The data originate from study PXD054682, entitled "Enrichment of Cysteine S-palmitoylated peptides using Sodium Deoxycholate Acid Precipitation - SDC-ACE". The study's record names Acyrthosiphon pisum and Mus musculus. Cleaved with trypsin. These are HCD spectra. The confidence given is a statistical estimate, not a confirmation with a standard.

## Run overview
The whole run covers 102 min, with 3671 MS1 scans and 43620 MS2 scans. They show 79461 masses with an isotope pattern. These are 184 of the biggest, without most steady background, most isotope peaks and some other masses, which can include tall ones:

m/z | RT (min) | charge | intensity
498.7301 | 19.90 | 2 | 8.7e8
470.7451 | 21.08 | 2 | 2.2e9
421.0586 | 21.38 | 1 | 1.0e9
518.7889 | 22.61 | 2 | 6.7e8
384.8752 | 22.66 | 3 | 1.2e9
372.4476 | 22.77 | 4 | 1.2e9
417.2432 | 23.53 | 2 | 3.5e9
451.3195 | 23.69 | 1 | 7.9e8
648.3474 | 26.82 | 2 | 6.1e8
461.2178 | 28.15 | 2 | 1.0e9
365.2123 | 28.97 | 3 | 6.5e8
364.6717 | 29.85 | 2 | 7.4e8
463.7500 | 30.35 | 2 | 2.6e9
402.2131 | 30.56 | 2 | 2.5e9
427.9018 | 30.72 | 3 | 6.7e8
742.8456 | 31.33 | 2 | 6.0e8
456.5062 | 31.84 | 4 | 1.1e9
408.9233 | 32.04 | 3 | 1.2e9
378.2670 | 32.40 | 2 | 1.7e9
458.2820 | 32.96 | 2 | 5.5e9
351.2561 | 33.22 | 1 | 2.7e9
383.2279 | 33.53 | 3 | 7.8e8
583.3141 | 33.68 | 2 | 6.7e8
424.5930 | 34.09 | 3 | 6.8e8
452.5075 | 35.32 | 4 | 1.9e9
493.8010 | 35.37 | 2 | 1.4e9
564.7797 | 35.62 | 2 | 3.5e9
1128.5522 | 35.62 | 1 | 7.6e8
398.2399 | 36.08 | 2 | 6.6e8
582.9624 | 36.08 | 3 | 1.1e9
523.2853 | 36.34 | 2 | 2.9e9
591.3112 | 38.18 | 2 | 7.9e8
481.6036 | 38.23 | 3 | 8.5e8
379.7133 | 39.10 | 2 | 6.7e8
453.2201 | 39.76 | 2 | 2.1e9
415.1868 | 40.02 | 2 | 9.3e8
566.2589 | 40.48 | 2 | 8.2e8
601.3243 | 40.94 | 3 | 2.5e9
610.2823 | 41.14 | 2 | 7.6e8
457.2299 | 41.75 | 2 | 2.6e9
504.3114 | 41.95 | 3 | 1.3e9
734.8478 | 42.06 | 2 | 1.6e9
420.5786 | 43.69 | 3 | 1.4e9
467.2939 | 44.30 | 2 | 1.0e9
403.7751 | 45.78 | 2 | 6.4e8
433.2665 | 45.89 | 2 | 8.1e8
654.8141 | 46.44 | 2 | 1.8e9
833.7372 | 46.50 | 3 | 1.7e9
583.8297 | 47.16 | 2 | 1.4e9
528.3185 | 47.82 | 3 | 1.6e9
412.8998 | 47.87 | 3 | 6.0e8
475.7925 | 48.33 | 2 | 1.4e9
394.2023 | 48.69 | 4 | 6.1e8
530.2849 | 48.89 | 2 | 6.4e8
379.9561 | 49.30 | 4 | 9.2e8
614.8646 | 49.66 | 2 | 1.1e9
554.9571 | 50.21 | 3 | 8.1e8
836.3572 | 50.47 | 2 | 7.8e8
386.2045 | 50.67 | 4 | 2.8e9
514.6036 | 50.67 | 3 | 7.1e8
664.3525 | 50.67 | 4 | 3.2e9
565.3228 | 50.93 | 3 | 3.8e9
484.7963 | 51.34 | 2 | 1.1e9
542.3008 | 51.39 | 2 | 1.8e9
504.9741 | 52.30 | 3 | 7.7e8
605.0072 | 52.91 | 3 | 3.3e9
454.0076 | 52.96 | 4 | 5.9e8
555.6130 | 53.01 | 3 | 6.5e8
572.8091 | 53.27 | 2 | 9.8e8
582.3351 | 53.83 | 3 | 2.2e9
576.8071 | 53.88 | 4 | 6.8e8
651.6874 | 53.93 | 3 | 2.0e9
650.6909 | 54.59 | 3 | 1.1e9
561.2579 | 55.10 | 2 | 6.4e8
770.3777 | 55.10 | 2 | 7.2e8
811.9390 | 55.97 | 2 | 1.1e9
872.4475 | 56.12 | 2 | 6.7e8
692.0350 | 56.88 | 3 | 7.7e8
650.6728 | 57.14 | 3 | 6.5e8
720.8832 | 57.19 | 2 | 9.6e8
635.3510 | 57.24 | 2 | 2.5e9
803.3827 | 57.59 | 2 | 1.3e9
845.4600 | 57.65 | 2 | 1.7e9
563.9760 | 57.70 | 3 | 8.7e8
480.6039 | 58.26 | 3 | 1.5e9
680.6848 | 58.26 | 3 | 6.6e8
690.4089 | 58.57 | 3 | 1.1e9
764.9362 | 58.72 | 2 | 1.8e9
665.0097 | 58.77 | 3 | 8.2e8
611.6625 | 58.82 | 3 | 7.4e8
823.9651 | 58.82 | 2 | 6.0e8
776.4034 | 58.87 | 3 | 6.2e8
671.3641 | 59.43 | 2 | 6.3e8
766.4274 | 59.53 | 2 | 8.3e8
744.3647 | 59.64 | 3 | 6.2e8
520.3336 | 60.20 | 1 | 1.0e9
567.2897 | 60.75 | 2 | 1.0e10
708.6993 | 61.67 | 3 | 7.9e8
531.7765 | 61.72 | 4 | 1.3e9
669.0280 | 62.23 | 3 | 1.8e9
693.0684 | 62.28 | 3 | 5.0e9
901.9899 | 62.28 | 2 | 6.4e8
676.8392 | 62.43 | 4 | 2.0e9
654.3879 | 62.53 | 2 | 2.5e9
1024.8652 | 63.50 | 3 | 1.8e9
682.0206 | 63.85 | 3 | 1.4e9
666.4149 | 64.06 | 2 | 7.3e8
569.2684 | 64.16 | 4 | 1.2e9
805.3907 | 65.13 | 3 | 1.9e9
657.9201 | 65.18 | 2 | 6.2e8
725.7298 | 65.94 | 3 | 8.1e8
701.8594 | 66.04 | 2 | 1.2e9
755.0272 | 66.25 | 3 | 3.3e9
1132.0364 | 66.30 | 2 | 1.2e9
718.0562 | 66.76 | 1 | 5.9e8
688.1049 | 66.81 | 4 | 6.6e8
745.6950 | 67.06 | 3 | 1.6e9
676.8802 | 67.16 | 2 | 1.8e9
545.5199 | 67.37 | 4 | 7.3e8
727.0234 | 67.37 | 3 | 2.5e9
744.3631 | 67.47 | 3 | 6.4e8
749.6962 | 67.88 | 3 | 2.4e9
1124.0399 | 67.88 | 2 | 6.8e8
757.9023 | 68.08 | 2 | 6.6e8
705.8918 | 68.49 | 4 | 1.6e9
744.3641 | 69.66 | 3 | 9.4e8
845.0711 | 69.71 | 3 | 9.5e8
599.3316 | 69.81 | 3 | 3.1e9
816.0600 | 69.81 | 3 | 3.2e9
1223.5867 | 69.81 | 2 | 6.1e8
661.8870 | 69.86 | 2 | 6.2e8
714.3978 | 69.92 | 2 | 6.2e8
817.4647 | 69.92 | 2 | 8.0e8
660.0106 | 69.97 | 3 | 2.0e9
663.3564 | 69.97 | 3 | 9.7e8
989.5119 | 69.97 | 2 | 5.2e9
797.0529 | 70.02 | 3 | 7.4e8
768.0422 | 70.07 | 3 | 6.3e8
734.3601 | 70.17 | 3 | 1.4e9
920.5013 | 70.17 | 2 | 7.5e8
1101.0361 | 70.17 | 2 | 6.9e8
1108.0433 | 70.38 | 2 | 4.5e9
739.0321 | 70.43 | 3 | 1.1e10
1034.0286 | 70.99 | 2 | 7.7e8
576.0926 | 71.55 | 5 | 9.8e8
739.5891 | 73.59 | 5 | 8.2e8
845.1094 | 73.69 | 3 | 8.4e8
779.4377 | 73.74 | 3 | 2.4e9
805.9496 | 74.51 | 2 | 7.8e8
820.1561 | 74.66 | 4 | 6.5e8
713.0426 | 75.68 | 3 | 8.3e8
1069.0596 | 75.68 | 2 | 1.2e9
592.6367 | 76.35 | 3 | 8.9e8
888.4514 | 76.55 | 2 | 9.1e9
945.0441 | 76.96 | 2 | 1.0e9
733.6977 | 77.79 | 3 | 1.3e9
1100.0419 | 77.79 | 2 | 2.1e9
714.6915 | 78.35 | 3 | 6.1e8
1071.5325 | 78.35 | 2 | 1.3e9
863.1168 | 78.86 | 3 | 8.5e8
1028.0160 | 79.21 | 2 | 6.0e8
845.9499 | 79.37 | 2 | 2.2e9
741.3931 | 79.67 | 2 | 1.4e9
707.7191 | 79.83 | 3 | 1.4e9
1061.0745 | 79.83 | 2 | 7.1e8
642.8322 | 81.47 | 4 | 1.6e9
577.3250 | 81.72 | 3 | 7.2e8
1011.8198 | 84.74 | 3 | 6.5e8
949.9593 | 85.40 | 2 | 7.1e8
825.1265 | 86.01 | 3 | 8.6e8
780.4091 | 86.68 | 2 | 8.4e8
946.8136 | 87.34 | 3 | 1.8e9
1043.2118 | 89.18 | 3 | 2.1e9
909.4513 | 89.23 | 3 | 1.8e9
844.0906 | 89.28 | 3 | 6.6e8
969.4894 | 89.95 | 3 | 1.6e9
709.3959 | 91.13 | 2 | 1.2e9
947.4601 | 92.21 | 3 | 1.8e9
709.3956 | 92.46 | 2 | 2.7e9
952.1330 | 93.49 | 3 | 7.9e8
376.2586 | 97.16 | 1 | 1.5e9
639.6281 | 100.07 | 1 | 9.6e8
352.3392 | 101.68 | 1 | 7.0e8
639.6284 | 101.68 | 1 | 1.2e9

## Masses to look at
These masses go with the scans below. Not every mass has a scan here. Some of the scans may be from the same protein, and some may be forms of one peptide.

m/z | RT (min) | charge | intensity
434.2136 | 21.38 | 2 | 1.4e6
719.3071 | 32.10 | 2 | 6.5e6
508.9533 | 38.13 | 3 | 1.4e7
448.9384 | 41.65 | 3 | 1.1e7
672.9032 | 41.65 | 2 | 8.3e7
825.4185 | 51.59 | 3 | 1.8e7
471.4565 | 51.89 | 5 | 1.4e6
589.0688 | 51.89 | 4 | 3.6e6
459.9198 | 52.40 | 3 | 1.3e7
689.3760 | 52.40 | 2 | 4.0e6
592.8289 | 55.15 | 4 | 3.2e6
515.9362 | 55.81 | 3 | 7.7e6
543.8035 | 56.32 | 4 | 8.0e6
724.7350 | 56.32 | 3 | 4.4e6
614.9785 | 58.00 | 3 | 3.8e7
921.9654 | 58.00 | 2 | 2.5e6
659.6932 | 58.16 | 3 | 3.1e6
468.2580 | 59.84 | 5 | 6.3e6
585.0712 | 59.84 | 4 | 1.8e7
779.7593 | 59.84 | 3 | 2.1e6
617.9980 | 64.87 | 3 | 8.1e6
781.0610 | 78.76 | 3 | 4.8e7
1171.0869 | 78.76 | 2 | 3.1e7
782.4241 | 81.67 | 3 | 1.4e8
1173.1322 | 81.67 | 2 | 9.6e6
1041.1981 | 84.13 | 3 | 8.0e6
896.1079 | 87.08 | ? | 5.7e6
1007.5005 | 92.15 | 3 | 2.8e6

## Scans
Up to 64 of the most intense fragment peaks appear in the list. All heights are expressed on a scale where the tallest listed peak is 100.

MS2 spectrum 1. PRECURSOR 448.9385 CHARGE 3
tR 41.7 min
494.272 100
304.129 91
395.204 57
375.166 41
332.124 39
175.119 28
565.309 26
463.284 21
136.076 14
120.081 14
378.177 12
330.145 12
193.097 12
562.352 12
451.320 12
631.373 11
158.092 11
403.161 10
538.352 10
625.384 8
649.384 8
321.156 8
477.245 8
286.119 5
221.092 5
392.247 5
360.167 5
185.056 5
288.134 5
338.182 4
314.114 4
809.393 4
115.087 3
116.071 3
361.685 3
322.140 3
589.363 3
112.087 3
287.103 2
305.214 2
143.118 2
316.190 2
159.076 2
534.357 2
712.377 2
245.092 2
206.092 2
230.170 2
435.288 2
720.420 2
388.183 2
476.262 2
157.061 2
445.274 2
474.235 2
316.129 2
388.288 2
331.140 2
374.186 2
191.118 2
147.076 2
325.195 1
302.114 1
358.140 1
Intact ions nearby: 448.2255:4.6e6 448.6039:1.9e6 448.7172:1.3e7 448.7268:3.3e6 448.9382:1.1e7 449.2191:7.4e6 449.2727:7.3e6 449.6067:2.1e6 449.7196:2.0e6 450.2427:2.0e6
Candidate sequences:
* [TMTpro]-SAVSASSK[TMTpro] [highly likely]
From: Cytochrome b-c1 complex subunit 7 (Uqcrb, Q9D855)
Peaks accounted for: b2 (463.284); b3 (562.352); y1 (451.320); b4-H2O (631.373); y2 (538.352); y3 (625.384); b4 (649.384); b1 (392.247); tag ion (305.214); a3 (534.357); a2 (435.288); b5 (720.420); b2-H2O (445.274)

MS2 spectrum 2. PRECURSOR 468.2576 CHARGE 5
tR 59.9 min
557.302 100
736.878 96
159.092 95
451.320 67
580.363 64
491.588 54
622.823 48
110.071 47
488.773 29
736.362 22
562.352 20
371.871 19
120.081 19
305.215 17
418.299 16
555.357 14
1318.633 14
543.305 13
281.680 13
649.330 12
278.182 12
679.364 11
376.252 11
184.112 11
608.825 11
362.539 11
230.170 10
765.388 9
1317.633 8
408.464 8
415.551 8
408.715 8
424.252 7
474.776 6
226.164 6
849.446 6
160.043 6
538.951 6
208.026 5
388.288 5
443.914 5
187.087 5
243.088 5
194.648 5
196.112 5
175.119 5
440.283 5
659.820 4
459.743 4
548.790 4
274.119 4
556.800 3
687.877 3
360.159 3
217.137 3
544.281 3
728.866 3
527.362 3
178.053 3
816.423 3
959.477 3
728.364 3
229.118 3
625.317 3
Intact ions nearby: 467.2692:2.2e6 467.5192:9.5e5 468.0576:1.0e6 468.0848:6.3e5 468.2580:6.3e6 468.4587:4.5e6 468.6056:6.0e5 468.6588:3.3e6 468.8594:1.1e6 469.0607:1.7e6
Candidate sequences:
* RK[TMTpro]EEEHMIDWVEK[TMTpro] [almost certain]
From: ATP synthase peripheral stalk subunit b, mitochondrial (Atp5pb, Q9CQQ7)
Peaks accounted for: b6 2+ (557.302); b9 2+ (736.878); immonium W (159.092); y1 (451.320); y2 (580.363); b9 3+ (491.588); b7 2+ (622.823); immonium H (110.071); b5 2+ (488.773); y2-H2O (562.352); b6 3+ (371.871); tag ion (305.215); y2-H2O 2+ (281.680); b8 2+ (679.364); b7 3+ (415.551); b4 2+ (424.252); y1 2+ (226.164); b6-NH3 2+ (548.790); internal MID (360.159); b9-NH3 2+ iso1 (728.866); b9-NH3 2+ (728.364); internal ID (229.118)

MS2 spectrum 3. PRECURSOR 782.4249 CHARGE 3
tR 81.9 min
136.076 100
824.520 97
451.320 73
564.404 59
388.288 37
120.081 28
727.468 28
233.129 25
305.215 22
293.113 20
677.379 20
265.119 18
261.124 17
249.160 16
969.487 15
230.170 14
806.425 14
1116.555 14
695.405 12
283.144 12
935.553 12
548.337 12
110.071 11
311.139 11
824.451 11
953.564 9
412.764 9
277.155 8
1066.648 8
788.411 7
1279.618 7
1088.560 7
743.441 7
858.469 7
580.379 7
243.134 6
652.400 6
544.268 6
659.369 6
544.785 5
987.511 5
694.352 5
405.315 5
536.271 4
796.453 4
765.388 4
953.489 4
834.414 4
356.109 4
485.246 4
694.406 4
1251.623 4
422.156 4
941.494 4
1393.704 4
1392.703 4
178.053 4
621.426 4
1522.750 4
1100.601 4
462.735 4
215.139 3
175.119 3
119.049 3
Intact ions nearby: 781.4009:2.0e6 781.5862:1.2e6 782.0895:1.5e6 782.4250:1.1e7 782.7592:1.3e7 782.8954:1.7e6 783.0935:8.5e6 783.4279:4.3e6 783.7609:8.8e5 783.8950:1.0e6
Candidate sequences:
* YEEDK[TMTpro]FYLEPYLK[TMTpro] [almost certain]
From: Cytochrome b-c1 complex subunit 7 (Uqcrb, Q9D855)
Peaks accounted for: immonium Y (136.076); y4 (824.520); y1 (451.320); y2 (564.404); immonium F (120.081); y3 (727.468); internal PY-CO (233.129); tag ion (305.215); b2 (293.113); internal EDK[TMTpro] (677.379); a2 (265.119); internal PY (261.124); internal YL-CO (249.160); b5 (969.487); internal EEDK[TMTpro] (806.425); b6 (1116.555); internal DK[TMTpro]F (695.405); internal FY-CO (283.144); y5-H2O (935.553); internal DK[TMTpro] (548.337); internal FY (311.139); internal EDK[TMTpro]F (824.451); y5 (953.564); y4 2+ (412.764); internal YL (277.155); y6 (1066.648); b7 (1279.618); a6 (1088.560); internal K[TMTpro]FY (743.441); internal DK[TMTpro]FY (858.469); internal K[TMTpro]F (580.379); internal LE (243.134); internal EDK[TMTpro]-H2O (659.369); b5 2+ (485.246); a7 (1251.623); b3 (422.156); a5 (941.494); b8 iso1 (1393.704); b8 (1392.703); internal LE-CO (215.139)

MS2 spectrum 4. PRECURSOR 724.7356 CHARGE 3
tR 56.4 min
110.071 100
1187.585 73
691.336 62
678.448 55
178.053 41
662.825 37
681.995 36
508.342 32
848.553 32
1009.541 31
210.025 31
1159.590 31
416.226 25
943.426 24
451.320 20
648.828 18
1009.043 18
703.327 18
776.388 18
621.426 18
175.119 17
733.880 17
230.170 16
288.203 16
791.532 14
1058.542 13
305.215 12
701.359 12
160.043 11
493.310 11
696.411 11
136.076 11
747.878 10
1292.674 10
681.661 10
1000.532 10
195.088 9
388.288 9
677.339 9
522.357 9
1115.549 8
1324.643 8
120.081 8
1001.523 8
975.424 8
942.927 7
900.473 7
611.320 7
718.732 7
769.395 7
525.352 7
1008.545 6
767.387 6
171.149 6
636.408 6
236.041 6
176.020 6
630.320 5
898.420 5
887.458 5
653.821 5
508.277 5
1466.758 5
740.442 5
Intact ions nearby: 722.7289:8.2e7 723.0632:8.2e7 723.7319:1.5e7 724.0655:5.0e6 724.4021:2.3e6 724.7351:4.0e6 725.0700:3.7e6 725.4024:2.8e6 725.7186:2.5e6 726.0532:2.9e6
Candidate sequences:
* RALALGGTC[Carbamidomethyl]TGEHGIGLGK[TMTpro] [almost certain]
From: Probable D-lactate dehydrogenase, mitochondrial (Ldhd, Q7TNG8)
Peaks accounted for: immonium H (110.071); b12 (1187.585); b14 2+ (691.336); y4 (678.448); b13 2+ (662.825); y2 (508.342); y6 (848.553); a12 (1159.590); y1 (451.320); b16 2+ (776.388); y3 (621.426); y5 (791.532); b11 (1058.542); tag ion (305.215); y7 2+ (493.310); b15 2+ (747.878); internal HG (195.088); b13 (1324.643); b10 (1001.523); b9 (900.473); precursor-H2O 3+ (718.732); b5 (525.352); y18 2+ (1008.545); b16-H2O 2+ (767.387); b13-H2O 2+ (653.821); b8 (740.442)

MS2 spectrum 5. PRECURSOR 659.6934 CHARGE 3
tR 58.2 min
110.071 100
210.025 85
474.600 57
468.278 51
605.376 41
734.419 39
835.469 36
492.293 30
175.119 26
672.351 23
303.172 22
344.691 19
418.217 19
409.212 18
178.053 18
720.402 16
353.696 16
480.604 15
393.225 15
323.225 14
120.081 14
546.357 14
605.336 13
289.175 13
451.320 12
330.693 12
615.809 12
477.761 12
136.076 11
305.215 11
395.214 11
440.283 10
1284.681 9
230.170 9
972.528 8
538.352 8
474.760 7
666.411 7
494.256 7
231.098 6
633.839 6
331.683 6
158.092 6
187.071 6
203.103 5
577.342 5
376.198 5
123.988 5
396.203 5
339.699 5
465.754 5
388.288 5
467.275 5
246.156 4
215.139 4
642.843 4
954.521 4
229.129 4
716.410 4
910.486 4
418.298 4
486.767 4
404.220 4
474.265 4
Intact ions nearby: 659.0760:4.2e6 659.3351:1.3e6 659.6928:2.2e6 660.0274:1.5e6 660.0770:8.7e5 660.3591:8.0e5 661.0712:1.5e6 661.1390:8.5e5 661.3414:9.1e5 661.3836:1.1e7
Candidate sequences: no peptide assigned

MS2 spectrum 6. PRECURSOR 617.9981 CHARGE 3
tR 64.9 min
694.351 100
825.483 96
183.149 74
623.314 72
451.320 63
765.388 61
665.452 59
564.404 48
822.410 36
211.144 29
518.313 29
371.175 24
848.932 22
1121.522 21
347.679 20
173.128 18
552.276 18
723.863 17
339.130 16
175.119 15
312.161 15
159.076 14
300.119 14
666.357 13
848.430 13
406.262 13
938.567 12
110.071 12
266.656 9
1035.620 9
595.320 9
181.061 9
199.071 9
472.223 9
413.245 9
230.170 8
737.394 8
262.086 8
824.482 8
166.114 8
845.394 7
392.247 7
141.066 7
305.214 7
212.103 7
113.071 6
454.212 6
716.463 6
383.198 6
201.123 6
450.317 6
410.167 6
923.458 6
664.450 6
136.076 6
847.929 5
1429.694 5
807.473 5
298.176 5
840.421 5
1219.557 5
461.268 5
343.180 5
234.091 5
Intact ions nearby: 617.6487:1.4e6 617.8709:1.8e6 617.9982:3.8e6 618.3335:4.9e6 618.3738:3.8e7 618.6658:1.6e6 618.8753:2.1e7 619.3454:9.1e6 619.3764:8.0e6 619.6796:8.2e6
Candidate sequences:
* [TMTpro]-TPLC[Carbamidomethyl]TLC[Carbamidomethyl]LEERR [more likely than not]
From: Peroxisome biogenesis factor 10 (Pex10, B1AUE5), if the peptide is right
Peaks accounted for: y11 2+ (723.863); y1 (175.119); b1 (406.262); y2 2+ (166.114); y6-NH3 (845.394); tag ion (305.214); y11-NH3 (1429.694); y9-NH3 (1219.557); y5-NH3 2+ (343.180)

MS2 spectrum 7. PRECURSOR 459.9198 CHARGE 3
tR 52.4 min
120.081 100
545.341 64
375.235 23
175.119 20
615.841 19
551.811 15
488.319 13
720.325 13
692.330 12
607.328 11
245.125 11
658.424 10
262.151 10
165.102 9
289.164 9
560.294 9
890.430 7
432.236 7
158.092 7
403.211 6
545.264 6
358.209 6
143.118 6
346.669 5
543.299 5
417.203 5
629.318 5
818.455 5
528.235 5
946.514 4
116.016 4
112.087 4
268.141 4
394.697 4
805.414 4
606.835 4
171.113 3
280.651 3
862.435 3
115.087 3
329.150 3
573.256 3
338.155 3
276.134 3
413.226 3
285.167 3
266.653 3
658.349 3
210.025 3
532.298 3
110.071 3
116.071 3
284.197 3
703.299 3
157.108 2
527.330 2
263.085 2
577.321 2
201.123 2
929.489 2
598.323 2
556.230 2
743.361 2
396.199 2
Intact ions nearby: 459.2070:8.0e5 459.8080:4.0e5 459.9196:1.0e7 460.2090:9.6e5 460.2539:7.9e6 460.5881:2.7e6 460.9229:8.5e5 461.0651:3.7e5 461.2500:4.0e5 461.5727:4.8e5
Candidate sequences:
* FQRQC[Carbamidomethyl]LGLLSR [almost certain]
From: MKIAA0225 protein (Nup205, Q6ZQG1)
Peaks accounted for: immonium F (120.081); y5 (545.341); y3 (375.235); y1 (175.119); y10 2+ (615.841); y9 2+ (551.811); y4 (488.319); b5 (720.325); a5 (692.330); y10-NH3 2+ (607.328); y2-NH3 (245.125); y6 (658.424); y2 (262.151); b4 (560.294); b7 (890.430); b3 (432.236); y1-NH3 (158.092); y3-NH3 (358.209); internal LG-CO (143.118); y9-NH3 2+ (543.299); y7 (818.455); y8 (946.514); immonium R-NH3 (112.087); y10-H2O 2+ (606.835); internal LG (171.113); b4 2+ (280.651); a7 (862.435); internal QRQC[Carbamidomethyl] (573.256); b2 (276.134); internal QRQ (413.226); internal QR (285.167); a4 (532.298); internal LGL (284.197); b5-NH3 (703.299); y1-H2O (157.108); y5-H2O (527.330); internal LS (201.123); y8-NH3 (929.489)

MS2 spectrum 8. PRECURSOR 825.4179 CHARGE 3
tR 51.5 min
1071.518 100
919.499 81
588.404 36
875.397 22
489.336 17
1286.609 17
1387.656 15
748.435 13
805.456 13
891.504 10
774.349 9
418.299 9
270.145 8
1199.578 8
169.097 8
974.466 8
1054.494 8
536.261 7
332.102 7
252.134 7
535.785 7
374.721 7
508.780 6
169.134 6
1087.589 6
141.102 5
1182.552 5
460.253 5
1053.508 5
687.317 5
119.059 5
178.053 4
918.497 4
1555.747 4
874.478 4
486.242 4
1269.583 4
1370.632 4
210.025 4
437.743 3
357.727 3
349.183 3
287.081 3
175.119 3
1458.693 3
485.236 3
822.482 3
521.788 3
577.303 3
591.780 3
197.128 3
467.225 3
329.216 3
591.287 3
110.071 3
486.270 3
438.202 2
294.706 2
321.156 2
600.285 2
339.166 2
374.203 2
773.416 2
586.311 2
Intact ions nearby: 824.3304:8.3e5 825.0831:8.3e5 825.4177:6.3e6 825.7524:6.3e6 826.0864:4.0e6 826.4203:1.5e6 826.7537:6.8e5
Candidate sequences:
* [TMTpro]-LAVC[Carbamidomethyl]GNPATSQPVTSSNHSSR [almost certain]
From: E3 ubiquitin-protein ligase NEDD4 (Nedd4, P46935)
Peaks accounted for: y10 (1071.518); b6 (919.499); b3 (588.404); y8 (875.397); b2 (489.336); y12 (1286.609); y13 (1387.656); b4 (748.435); b5 (805.456); a6 (891.504); y7 (774.349); b1 (418.299); internal PAT (270.145); y11 (1199.578); internal PA (169.097); y9 (974.466); y10-NH3 (1054.494); y10 2+ (536.261); internal C[Carbamidomethyl]GN (332.102); internal PAT-H2O (252.134); internal PV-CO (169.134); b8 (1087.589); internal PA-CO (141.102); y11-NH3 (1182.552); y10-H2O (1053.508); y6 (687.317); y15 (1555.747); y4 (486.242); y12-NH3 (1269.583); y13-NH3 (1370.632); y3 (349.183); y1 (175.119); y14 (1458.693); internal PATSQ (485.236); y11-NH3 2+ (591.780); internal PV (197.128); y11-H2O 2+ (591.287); immonium H (110.071); y8 2+ (438.202); y5 (600.285)

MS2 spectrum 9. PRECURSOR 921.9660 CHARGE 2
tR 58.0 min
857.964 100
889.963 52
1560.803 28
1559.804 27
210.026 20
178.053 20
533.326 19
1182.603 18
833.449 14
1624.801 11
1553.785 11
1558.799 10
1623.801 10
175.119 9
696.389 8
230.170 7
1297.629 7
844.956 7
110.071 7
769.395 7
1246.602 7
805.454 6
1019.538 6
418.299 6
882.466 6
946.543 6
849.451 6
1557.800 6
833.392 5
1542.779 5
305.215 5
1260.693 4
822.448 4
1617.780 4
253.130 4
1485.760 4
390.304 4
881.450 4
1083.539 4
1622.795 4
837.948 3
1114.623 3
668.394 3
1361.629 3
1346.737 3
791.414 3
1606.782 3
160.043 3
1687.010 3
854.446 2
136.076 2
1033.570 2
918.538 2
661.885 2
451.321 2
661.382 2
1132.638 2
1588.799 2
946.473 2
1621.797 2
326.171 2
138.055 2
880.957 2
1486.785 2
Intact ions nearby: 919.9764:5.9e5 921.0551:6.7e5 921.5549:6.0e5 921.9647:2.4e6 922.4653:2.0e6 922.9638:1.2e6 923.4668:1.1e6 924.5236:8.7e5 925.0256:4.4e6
Candidate sequences:
* [TMTpro]-LDYHISVQNM[Oxidation]M[Oxidation]R [almost certain]
From: ATP synthase peripheral stalk subunit b, mitochondrial (Atp5pb, Q9CQQ7)
Peaks accounted for: precursor-CH4SO 2+ (889.963); b2 (533.326); b4 (833.449); y1 (175.119); b3 (696.389); immonium H (110.071); y10-CH4SO (1246.602); a4 (805.454); b1 (418.299); y7-CH4SO (833.392); tag ion (305.215); b8 (1260.693); a1 (390.304); y9-CH4SO (1083.539); b7-H2O (1114.623); a3 (668.394); y11-CH4SO (1361.629); immonium Y (136.076); b6 (1033.570); b7 (1132.638); y8-CH4SO (946.473)

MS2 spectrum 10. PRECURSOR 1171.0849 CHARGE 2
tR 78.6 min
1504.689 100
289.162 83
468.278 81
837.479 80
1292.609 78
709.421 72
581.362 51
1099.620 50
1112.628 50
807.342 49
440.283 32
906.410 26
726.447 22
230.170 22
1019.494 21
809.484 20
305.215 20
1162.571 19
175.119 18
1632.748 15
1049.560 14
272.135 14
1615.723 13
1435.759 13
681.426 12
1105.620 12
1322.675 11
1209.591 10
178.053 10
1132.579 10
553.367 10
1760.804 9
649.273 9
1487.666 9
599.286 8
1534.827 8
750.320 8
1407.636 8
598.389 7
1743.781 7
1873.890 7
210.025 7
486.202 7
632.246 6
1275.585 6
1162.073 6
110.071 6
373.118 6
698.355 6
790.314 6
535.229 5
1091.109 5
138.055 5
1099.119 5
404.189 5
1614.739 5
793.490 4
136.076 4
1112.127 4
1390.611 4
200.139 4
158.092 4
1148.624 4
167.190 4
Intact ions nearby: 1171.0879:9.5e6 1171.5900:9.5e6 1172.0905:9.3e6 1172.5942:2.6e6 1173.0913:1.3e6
Candidate sequences:
* [TMTpro]-YLQQPDC[Carbamidomethyl]LLVGTNMDNR [almost certain]
From: Glycerol-3-phosphate phosphatase (Pgp, Q8CHP8)
Peaks accounted for: y13 (1504.689); y2 (289.162); b1 (468.278); b4 (837.479); y11 (1292.609); b3 (709.421); b2 (581.362); y7 (807.342); a1 (440.283); y8 (906.410); y9 (1019.494); a4 (809.484); tag ion (305.215); precursor-NH3 2+ (1162.571); y1 (175.119); y14 (1632.748); b6 (1049.560); y2-NH3 (272.135); y14-NH3 (1615.723); b9 (1435.759); a3 (681.426); b8 (1322.675); b7 (1209.591); y10 (1132.579); a2 (553.367); y15 (1760.804); y5 (649.273); y13-NH3 (1487.666); internal PDC[Carbamidomethyl]LL (599.286); b10 (1534.827); y6 (750.320); y12 (1407.636); y15-NH3 (1743.781); y16 (1873.890); internal PDC[Carbamidomethyl]L (486.202); y5-NH3 (632.246); y11-NH3 (1275.585); precursor-H2O 2+ (1162.073); internal PDC[Carbamidomethyl] (373.118); internal PDC[Carbamidomethyl]LLV (698.355); y7-NH3 (790.314); y4 (535.229); y3 (404.189); y14-H2O (1614.739); immonium Y (136.076); y12-NH3 (1390.611); y1-NH3 (158.092)

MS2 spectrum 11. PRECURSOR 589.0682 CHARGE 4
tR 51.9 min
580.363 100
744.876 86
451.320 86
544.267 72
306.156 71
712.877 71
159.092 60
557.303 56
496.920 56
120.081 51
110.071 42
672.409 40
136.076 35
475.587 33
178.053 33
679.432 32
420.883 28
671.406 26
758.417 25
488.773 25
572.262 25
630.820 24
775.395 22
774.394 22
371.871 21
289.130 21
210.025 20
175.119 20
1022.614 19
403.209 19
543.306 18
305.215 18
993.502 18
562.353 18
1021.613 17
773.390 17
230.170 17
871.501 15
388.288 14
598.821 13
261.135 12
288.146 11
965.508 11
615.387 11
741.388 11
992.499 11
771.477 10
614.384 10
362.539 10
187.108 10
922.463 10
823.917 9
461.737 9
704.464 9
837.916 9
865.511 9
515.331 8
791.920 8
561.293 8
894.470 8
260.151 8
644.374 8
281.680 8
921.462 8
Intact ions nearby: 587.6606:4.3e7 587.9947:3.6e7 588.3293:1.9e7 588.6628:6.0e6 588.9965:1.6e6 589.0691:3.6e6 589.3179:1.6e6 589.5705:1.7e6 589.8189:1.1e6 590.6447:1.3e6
Against scan 2, this peptide measures about 15.99 Da heavier. The peaks in common include that scan's b5 2+, b6 2+, b6 3+, y1 and y2. Moved by the same mass, divided by the ion's charge: scan 2's b7 2+ to 630.820, b7 3+ to 420.883, b9 2+ to 744.876, b9 3+ to 496.920.
Candidate sequences:
* RK[TMTpro]EEEHM[Oxidation]IDWVEK[TMTpro] [almost certain]
From: ATP synthase peripheral stalk subunit b, mitochondrial (Atp5pb, Q9CQQ7)
Peaks accounted for: y2 (580.363); b9 2+ (744.876); y1 (451.320); immonium W (159.092); b6 2+ (557.303); b9 3+ (496.920); immonium H (110.071); y3 (679.432); b7 3+ (420.883); b5 2+ (488.773); b7 2+ (630.820); b6 3+ (371.871); tag ion (305.215); y2-H2O (562.353); b10 2+ (837.916); y4 (865.511); y2-H2O 2+ (281.680)

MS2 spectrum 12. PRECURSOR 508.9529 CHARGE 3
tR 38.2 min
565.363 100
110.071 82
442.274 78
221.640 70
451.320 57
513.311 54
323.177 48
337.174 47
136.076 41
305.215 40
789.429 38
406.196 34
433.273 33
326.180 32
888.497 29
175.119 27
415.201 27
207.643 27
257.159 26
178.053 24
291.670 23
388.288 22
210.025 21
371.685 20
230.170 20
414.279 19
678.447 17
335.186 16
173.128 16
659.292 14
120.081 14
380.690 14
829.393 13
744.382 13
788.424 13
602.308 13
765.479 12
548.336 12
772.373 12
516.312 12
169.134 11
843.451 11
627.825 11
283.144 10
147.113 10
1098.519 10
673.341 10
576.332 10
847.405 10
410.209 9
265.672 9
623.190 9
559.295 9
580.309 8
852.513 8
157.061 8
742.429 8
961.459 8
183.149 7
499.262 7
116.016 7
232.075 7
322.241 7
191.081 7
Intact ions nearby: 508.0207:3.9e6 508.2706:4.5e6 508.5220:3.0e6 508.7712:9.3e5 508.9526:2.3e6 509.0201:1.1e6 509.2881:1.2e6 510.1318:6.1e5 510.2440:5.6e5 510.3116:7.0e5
Candidate sequences:
* [TMTpro]-HAC[Carbamidomethyl]SSINK[TMTpro] [almost certain]
From: Exportin-5 (Xpo5, Q924C1)
Peaks accounted for: y2 (565.363); immonium H (110.071); b1 (442.274); b1 2+ (221.640); y1 (451.320); b2 (513.311); b3 2+ (337.174); tag ion (305.215); b5-H2O 2+ (415.201); b2 2+ (257.159); b4-H2O 2+ (371.685); a1 (414.279); y3 (678.447); b4 2+ (380.690); b5-H2O (829.393); y4 (765.479); y2-NH3 (548.336); b3 (673.341); b5 (847.405); y5 (852.513); internal AC[Carbamidomethyl] (232.075)

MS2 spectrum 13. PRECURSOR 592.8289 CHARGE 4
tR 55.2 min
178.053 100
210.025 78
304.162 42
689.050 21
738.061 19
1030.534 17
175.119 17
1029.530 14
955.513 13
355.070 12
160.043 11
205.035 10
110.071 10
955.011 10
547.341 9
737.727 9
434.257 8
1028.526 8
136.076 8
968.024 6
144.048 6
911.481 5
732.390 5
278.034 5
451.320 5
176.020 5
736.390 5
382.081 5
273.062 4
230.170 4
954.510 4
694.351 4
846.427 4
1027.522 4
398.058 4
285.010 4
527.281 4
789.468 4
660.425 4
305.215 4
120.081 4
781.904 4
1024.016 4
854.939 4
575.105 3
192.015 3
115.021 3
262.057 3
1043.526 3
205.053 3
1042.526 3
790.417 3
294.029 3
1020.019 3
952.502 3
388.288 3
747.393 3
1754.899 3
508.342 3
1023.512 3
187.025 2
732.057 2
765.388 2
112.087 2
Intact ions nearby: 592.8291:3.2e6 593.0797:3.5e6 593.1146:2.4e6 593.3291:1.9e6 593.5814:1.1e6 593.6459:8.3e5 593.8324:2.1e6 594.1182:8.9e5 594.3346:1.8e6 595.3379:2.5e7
Candidate sequences:
* [TMTpro]-EIIEGC[Carbamidomethyl]IRQNK[TMTpro]DER [highly likely]
From: Serine/threonine-protein kinase WNK1 (Wnk1, P83741)
Peaks accounted for: y2 (304.162); b12 3+ (689.050); y1 (175.119); b2 (547.341); b1 (434.257); y13 2+ (968.024); y12 2+ (911.481); b13 3+ iso1 (732.390); y11-NH3 2+ (846.427); y10 3+ (527.281); b4 (789.468); b3 (660.425); tag ion (305.215); y10-NH3 2+ (781.904); y11 2+ (854.939); y10 2+ (790.417); b13 3+ (732.057); immonium R-NH3 (112.087)

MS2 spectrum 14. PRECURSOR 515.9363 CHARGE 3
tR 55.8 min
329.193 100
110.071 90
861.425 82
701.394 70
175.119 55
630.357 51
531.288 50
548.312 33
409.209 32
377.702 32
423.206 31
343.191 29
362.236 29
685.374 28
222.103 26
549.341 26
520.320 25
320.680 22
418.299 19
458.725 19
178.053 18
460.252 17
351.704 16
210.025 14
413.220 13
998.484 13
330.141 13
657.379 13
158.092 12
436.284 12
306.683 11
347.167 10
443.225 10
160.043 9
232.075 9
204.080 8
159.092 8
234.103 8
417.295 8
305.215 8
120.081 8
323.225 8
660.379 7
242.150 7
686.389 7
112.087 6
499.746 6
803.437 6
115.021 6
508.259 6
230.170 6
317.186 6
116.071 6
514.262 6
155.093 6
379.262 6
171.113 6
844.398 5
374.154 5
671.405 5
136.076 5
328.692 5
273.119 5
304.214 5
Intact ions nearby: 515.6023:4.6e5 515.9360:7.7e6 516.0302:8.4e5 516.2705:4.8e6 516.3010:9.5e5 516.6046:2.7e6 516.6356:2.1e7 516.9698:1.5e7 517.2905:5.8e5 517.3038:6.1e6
Candidate sequences:
* [TMTpro]-GWHC[Carbamidomethyl]AVALGDR [almost certain]
From: Kelch-like protein 31 (Klhl31, Q8BWA5)
Peaks accounted for: immonium H (110.071); y8 (861.425); y7 (701.394); y1 (175.119); y6 (630.357); y5 (531.288); b2 (548.312); b4 2+ (423.206); b3 2+ (343.191); b1 (362.236); b3 (685.374); a2 (520.320); b5 2+ (458.725); y4 (460.252); y9 (998.484); y3-NH3 (330.141); a3 (657.379); y1-NH3 (158.092); y3 (347.167); y4-NH3 (443.225); internal C[Carbamidomethyl]A (232.075); internal C[Carbamidomethyl]A-CO (204.080); immonium W (159.092); tag ion (305.215); internal AVA (242.150); immonium R-NH3 (112.087); y9 2+ (499.746); b6 2+ (508.259); y5-NH3 (514.262); internal AV (171.113); y8-NH3 (844.398); y2-NH3 (273.119)

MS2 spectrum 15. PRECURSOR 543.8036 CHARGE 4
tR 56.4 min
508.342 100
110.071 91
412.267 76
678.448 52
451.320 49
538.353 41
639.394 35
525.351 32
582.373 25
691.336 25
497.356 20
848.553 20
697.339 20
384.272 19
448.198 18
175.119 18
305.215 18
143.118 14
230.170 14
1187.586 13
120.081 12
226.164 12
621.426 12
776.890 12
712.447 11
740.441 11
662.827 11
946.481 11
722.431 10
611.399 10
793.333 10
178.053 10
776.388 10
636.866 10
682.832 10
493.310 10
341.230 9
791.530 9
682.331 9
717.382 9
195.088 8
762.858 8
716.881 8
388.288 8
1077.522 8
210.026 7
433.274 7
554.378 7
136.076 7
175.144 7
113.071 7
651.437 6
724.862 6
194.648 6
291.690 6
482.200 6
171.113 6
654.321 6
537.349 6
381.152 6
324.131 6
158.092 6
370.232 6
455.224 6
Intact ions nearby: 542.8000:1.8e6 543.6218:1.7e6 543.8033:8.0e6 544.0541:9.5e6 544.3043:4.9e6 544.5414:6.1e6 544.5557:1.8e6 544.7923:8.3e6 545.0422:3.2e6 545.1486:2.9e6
The same neutral mass as scan 4, at another charge and at about the same time. The peaks in common include scan 4's b16 2+, y1, y2, y3, y4, y5, y6 and y7 2+.
Candidate sequences:
* RALALGGTC[Carbamidomethyl]TGEHGIGLGK[TMTpro] [almost certain]
From: Probable D-lactate dehydrogenase, mitochondrial (Ldhd, Q7TNG8)
Peaks accounted for: y2 (508.342); immonium H (110.071); b4 (412.267); y4 (678.448); y1 (451.320); b7 (639.394); b5 (525.351); b6 (582.373); b14 2+ (691.336); a5 (497.356); y6 (848.553); a4 (384.272); tag ion (305.215); internal LG-CO (143.118); b12 (1187.586); y1 2+ (226.164); y3 (621.426); b16 2+ iso1 (776.890); a8 (712.447); b8 (740.441); b13 2+ (662.827); b8-H2O (722.431); a7 (611.399); b16 2+ (776.388); y10 2+ (636.866); b14-H2O 2+ iso1 (682.832); y7 2+ (493.310); b3 (341.230); y5 (791.530); b14-H2O 2+ (682.331); y11 2+ iso1 (717.382); internal HG (195.088); y11 2+ (716.881); a6 (554.378); b6 2+ (291.690); internal LG (171.113); internal GEHG (381.152); internal GEH (324.131)

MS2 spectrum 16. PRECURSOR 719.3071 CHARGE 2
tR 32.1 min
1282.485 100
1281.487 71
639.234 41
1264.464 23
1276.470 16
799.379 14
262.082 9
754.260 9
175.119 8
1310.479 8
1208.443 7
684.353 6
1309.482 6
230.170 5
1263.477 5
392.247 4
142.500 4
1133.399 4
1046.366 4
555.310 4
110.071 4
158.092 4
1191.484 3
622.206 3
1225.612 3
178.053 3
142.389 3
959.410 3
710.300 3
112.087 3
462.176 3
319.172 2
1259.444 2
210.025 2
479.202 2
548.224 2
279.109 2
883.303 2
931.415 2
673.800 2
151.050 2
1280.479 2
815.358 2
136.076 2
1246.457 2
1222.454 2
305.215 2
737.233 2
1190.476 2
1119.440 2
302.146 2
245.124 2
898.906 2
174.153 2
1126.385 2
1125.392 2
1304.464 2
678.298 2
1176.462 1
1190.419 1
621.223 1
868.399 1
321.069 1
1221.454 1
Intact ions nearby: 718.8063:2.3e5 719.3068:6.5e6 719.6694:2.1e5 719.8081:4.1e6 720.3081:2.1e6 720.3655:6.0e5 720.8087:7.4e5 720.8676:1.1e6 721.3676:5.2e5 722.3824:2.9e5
Candidate sequences:
* [TMTpro]-SYEDC[Carbamidomethyl]C[Carbamidomethyl]GSR [almost certain]
From: WW domain binding protein VOPP1 (Vopp1, Q8R1C3)
Peaks accounted for: y5 (639.234); b4 (799.379); y6 (754.260); y1 (175.119); b3 (684.353); b1 (392.247); y8 (1046.366); b2 (555.310); y1-NH3 (158.092); y5-NH3 (622.206); b5 (959.410); precursor-H2O 2+ (710.300); immonium R-NH3 (112.087); y4-NH3 (462.176); y3 (319.172); y4 (479.202); y7 (883.303); a5 (931.415); immonium Y (136.076); tag ion (305.215); y6-NH3 (737.233); b6 (1119.440); y3-NH3 (302.146); y2-NH3 (245.124); b7 (1176.462); y5-H2O (621.223)

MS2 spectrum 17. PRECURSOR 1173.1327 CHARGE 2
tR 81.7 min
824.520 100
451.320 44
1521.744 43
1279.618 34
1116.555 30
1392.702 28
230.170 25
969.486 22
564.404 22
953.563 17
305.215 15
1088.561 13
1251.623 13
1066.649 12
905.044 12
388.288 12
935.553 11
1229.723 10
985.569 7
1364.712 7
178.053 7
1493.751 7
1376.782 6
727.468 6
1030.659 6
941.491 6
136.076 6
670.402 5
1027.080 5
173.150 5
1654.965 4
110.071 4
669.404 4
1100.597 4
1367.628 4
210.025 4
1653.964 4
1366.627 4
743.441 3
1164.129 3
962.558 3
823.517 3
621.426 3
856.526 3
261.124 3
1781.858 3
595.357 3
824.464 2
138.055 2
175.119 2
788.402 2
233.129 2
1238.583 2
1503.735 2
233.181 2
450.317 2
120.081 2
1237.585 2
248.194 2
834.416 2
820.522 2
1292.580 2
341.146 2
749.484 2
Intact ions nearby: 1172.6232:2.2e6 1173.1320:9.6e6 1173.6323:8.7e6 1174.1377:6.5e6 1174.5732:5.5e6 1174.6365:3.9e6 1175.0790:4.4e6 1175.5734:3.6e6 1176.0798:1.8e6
The same neutral mass as scan 3, at another charge and at about the same time. The peaks in common include that scan's b7, b8, y1, y2, y3, y4, y5 and y6.
Candidate sequences:
* YEEDK[TMTpro]FYLEPYLK[TMTpro] [almost certain]
From: Cytochrome b-c1 complex subunit 7 (Uqcrb, Q9D855)
Peaks accounted for: y4 (824.520); y1 (451.320); b9 (1521.744); b7 (1279.618); b6 (1116.555); b8 (1392.702); b5 (969.486); y2 (564.404); y5 (953.563); tag ion (305.215); a6 (1088.561); a7 (1251.623); y6 (1066.649); y9 2+ (905.044); y5-H2O (935.553); a8 (1364.712); a9 (1493.751); y8 (1376.782); y3 (727.468); a5 (941.491); immonium Y (136.076); y11 2+ (1027.080); internal K[TMTpro]FY (743.441); precursor-H2O 2+ (1164.129); y10 2+ (962.558); internal K[TMTpro]FYL (856.526); internal PY (261.124); b11 (1781.858); internal PY-CO (233.129); b9-H2O (1503.735); immonium F (120.081)

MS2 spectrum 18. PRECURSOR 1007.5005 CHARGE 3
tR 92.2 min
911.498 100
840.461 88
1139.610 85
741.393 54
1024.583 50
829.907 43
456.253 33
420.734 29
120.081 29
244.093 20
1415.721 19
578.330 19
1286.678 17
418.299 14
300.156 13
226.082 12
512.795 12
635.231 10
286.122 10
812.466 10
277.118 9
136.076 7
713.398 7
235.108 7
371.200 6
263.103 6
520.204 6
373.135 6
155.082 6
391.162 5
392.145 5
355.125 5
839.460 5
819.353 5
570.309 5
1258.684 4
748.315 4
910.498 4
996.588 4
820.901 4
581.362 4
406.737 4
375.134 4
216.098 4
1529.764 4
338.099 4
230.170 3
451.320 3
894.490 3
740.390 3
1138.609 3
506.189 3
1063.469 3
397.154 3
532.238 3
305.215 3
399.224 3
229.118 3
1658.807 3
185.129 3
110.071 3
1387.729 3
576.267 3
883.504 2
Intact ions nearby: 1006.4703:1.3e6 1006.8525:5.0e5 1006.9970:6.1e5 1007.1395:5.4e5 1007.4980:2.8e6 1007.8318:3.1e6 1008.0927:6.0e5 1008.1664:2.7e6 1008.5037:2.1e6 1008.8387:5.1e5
Candidate sequences:
* [TMTpro]-GPEEC[Carbamidomethyl]DAVALLSLINSC[Carbamidomethyl]DHFVVDR [about even]
* [TMTpro]-SGTEETK[TMTpro]IFVLDFDFDAADYE [less likely]
The evidence is split between these peptides.
From: Uncharacterized protein CXorf38 homolog (Q8C5K5), if the peptide is right
Peaks accounted for (top candidate): immonium F (120.081); y3-H2O (371.200); b7 (1063.469); tag ion (305.215); immonium H (110.071)

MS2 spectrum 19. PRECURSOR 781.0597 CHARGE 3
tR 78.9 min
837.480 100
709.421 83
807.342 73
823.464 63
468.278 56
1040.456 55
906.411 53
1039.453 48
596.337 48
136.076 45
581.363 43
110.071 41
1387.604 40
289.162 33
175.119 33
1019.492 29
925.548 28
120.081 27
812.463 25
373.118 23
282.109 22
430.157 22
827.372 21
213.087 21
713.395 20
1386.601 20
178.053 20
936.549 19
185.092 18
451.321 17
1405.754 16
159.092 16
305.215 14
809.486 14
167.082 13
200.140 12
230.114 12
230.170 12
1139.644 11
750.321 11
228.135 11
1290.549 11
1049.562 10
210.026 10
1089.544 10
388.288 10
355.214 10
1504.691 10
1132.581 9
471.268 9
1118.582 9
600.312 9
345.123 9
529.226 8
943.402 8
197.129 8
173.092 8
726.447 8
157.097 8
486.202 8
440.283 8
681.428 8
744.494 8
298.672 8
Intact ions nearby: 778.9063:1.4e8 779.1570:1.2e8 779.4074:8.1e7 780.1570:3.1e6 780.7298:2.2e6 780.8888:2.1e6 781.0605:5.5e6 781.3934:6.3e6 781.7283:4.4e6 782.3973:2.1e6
Same neutral mass as scan 10, at another charge and at about the same time. The peaks in common include that scan's y1, y2, y6, y7, y8, y9, y10 and y13.
Candidate sequences:
* [TMTpro]-YLQQPDC[Carbamidomethyl]LLVGTNMDNR [almost certain]
From: Glycerol-3-phosphate phosphatase (Pgp, Q8CHP8)
Peaks accounted for: b4 (837.480); b3 (709.421); y7 (807.342); b1 (468.278); y8 (906.411); immonium Y (136.076); b2 (581.363); y2 (289.162); y1 (175.119); y9 (1019.492); internal PDC[Carbamidomethyl] (373.118); internal PD (213.087); internal PD-CO (185.092); tag ion (305.215); a4 (809.486); y6 (750.321); b6 (1049.562); y13 (1504.691); y10 (1132.581); internal VG (157.097); internal PDC[Carbamidomethyl]L (486.202); a1 (440.283); a3 (681.428)

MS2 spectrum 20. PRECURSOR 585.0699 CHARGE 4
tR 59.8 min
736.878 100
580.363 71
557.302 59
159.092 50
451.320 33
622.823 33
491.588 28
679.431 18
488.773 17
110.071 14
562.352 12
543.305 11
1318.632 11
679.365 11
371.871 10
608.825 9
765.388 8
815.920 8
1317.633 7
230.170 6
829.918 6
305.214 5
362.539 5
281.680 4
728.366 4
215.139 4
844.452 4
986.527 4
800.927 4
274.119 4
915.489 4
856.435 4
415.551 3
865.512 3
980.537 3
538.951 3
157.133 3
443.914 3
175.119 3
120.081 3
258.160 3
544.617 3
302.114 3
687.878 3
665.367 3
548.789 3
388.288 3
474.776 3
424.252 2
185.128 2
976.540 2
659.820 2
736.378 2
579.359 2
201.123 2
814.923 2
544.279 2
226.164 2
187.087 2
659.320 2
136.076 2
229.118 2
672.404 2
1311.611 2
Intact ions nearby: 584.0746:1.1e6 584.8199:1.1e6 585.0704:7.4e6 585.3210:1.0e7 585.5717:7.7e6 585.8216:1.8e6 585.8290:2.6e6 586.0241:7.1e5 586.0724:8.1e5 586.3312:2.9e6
The same neutral mass as scan 2, at another charge and at about the same time. The peaks in common include that scan's b7 2+, b7 3+, b8 2+, b9 2+, b9 3+, y1, y1 2+ and y2.
Candidate sequences:
* RK[TMTpro]EEEHMIDWVEK[TMTpro] [almost certain]
From: ATP synthase peripheral stalk subunit b, mitochondrial (Atp5pb, Q9CQQ7)
Peaks accounted for: b9 2+ (736.878); y2 (580.363); b6 2+ (557.302); immonium W (159.092); y1 (451.320); b7 2+ (622.823); b9 3+ (491.588); y3 (679.431); b5 2+ (488.773); immonium H (110.071); y2-H2O (562.352); b8 2+ (679.365); b6 3+ (371.871); b10 2+ (829.918); tag ion (305.214); y2-H2O 2+ (281.680); b9-NH3 2+ (728.366); internal DW-CO (274.119); b7 3+ (415.551); y4 (865.512); y5 (980.537); internal DW (302.114); b6-NH3 2+ (548.789); b4 2+ (424.252); b5 (976.540); internal ID-CO (201.123); y1 2+ (226.164); internal ID (229.118)

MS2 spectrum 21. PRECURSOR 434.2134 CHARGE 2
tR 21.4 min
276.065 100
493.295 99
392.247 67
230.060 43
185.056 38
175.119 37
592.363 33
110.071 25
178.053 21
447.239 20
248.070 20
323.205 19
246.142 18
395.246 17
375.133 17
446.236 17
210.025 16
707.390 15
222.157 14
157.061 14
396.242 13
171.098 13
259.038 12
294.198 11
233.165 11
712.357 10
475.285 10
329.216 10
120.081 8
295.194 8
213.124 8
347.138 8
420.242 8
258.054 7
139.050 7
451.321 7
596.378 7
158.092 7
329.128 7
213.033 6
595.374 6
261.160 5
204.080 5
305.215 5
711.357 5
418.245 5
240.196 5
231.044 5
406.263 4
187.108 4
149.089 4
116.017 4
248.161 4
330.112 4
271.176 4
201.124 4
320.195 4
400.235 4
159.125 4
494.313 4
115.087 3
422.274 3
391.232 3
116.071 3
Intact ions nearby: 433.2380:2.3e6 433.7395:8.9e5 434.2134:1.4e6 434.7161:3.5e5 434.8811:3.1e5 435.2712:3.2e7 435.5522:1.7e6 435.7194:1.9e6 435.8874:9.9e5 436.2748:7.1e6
Candidate sequences: unidentified

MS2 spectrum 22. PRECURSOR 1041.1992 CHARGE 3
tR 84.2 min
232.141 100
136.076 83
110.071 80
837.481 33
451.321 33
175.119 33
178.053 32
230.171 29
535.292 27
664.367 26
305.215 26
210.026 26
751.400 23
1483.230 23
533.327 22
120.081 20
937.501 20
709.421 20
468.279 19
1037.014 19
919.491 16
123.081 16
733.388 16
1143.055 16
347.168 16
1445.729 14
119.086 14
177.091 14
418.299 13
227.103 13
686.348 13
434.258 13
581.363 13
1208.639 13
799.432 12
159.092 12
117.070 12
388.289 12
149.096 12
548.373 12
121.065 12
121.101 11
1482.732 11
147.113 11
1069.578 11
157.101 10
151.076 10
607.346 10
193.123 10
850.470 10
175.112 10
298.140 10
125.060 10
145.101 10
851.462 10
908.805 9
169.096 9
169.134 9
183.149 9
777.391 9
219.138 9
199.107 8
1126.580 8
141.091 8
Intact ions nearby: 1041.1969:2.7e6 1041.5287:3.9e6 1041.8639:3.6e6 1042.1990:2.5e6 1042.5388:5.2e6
Compared with scan 19, the neutral mass is about 780.42 Da heavier. The peaks in common include that scan's b1, b2, b3, b4 and y1. Shifted by that mass: that scan's y2 to 1069.578 (y9 here).
Candidate sequences:
* [TMTpro]-YLQQPDC[Carbamidomethyl]LLVGTNMDNRLPLEN[Deamidated]GR [highly likely]
From: Glycerol-3-phosphate phosphatase (Pgp, Q8CHP8)
Peaks accounted for: y2 (232.141); immonium Y (136.076); b4 (837.481); y1 (175.119); y9 2+ (535.292); tag ion (305.215); b3 (709.421); b1 (468.279); y18 2+ (1037.014); y20 2+ (1143.055); y3 (347.168); b22 2+ (1445.729); y6 (686.348); b2 (581.363); y7 (799.432); y9 (1069.578)

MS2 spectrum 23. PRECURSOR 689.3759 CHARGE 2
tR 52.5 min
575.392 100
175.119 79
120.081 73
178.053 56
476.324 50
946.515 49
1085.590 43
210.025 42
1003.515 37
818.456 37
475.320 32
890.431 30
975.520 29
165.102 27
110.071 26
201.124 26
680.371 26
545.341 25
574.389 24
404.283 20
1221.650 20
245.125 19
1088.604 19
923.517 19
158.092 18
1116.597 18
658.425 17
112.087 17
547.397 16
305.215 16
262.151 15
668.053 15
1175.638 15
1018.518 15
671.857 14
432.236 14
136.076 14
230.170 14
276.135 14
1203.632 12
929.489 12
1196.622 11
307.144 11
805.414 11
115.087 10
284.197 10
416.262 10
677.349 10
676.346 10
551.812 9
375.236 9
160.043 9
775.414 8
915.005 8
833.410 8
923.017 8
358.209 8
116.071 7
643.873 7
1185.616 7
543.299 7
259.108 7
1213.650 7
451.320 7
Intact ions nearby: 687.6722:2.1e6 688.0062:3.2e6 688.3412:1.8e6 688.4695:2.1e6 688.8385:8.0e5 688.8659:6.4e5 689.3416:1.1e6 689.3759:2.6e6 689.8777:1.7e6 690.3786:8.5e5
Same neutral mass as scan 7, at another charge and at about the same time. The peaks in common include that scan's y1, y2, y3, y5, y6, y7, y8 and y9 2+.
Candidate sequences:
* FQRQC[Carbamidomethyl]LGLLSR [almost certain]
From: MKIAA0225 protein (Nup205, Q6ZQG1)
Peaks accounted for: y1 (175.119); immonium F (120.081); y8 (946.515); y9-NH3 (1085.590); b8 (1003.515); y7 (818.456); b7 (890.431); a8 (975.520); internal LS (201.124); precursor-H2O 2+ (680.371); y5 (545.341); y2-NH3 (245.125); a9 (1088.604); y1-NH3 (158.092); b9 (1116.597); y6 (658.425); immonium R-NH3 (112.087); y2 (262.151); a10 (1175.638); b3 (432.236); b2 (276.135); b10 (1203.632); y8-NH3 (929.489); a6 (805.414); internal LGL (284.197); y9 2+ (551.812); y3 (375.236); b6 (833.410); y3-NH3 (358.209); b10-H2O (1185.616); y9-NH3 2+ (543.299); b2-NH3 (259.108); y10-NH3 (1213.650)

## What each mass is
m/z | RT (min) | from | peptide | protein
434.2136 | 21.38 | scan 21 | not assigned | -
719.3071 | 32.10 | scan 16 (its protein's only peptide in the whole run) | [TMTpro]-SYEDC[Carbamidomethyl]C[Carbamidomethyl]GSR | Vopp1 (rests on one peptide)
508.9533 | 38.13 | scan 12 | [TMTpro]-HAC[Carbamidomethyl]SSINK[TMTpro] | Xpo5
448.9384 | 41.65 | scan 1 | [TMTpro]-SAVSASSK[TMTpro] | Uqcrb
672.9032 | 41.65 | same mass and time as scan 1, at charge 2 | [TMTpro]-SAVSASSK[TMTpro] | Uqcrb
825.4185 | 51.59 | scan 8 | [TMTpro]-LAVC[Carbamidomethyl]GNPATSQPVTSSNHSSR | Nedd4
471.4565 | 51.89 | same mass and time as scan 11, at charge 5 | RK[TMTpro]EEEHM[Oxidation]IDWVEK[TMTpro] | Atp5pb
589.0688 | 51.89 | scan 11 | RK[TMTpro]EEEHM[Oxidation]IDWVEK[TMTpro] | Atp5pb
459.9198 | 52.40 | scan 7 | FQRQC[Carbamidomethyl]LGLLSR | Nup205
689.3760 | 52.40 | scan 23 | FQRQC[Carbamidomethyl]LGLLSR | Nup205
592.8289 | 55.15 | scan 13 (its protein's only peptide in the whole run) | [TMTpro]-EIIEGC[Carbamidomethyl]IRQNK[TMTpro]DER | Wnk1 (rests on one peptide)
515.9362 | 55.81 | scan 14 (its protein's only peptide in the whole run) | [TMTpro]-GWHC[Carbamidomethyl]AVALGDR | Klhl31 (rests on one peptide)
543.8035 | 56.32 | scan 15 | RALALGGTC[Carbamidomethyl]TGEHGIGLGK[TMTpro] | Ldhd
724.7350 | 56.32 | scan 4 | RALALGGTC[Carbamidomethyl]TGEHGIGLGK[TMTpro] | Ldhd
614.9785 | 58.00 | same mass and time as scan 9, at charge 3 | [TMTpro]-LDYHISVQNM[Oxidation]M[Oxidation]R | Atp5pb
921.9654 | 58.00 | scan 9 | [TMTpro]-LDYHISVQNM[Oxidation]M[Oxidation]R | Atp5pb
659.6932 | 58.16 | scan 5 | not assigned | -
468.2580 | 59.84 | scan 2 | RK[TMTpro]EEEHMIDWVEK[TMTpro] | Atp5pb
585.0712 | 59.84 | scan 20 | RK[TMTpro]EEEHMIDWVEK[TMTpro] | Atp5pb
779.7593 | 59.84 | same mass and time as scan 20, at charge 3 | RK[TMTpro]EEEHMIDWVEK[TMTpro] | Atp5pb
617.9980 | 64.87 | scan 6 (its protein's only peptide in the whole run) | [TMTpro]-TPLC[Carbamidomethyl]TLC[Carbamidomethyl]LEERR (uncertain) | Pex10, if the peptide is right (rests on one peptide)
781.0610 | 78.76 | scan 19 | [TMTpro]-YLQQPDC[Carbamidomethyl]LLVGTNMDNR | Pgp
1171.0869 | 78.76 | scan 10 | [TMTpro]-YLQQPDC[Carbamidomethyl]LLVGTNMDNR | Pgp
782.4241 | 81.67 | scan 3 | YEEDK[TMTpro]FYLEPYLK[TMTpro] | Uqcrb
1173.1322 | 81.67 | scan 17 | YEEDK[TMTpro]FYLEPYLK[TMTpro] | Uqcrb
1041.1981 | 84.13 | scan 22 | [TMTpro]-YLQQPDC[Carbamidomethyl]LLVGTNMDNRLPLEN[Deamidated]GR | Pgp
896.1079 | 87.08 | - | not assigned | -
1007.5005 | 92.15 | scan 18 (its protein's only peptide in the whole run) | [TMTpro]-GPEEC[Carbamidomethyl]DAVALLSLINSC[Carbamidomethyl]DHFVVDR (uncertain) | Uncharacterized protein CXorf38 homolog (Q8C5K5), if the peptide is right (rests on one peptide)

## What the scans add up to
- Scans 1, 3 and 17: 2 peptides of Cytochrome b-c1 complex subunit 7 (Uqcrb, Q9D855). These scans cover residues 5-12 and 84-96 of its 111 residues.
- Scans 2, 9, 11 and 20: 2 peptides of ATP synthase peripheral stalk subunit b, mitochondrial (Atp5pb, Q9CQQ7). These scans cover residues 197-221 of its 256 residues.
- Scans 10, 19 and 22: 2 peptides of Glycerol-3-phosphate phosphatase (Pgp, Q8CHP8). These scans cover residues 187-210 of its 321 residues.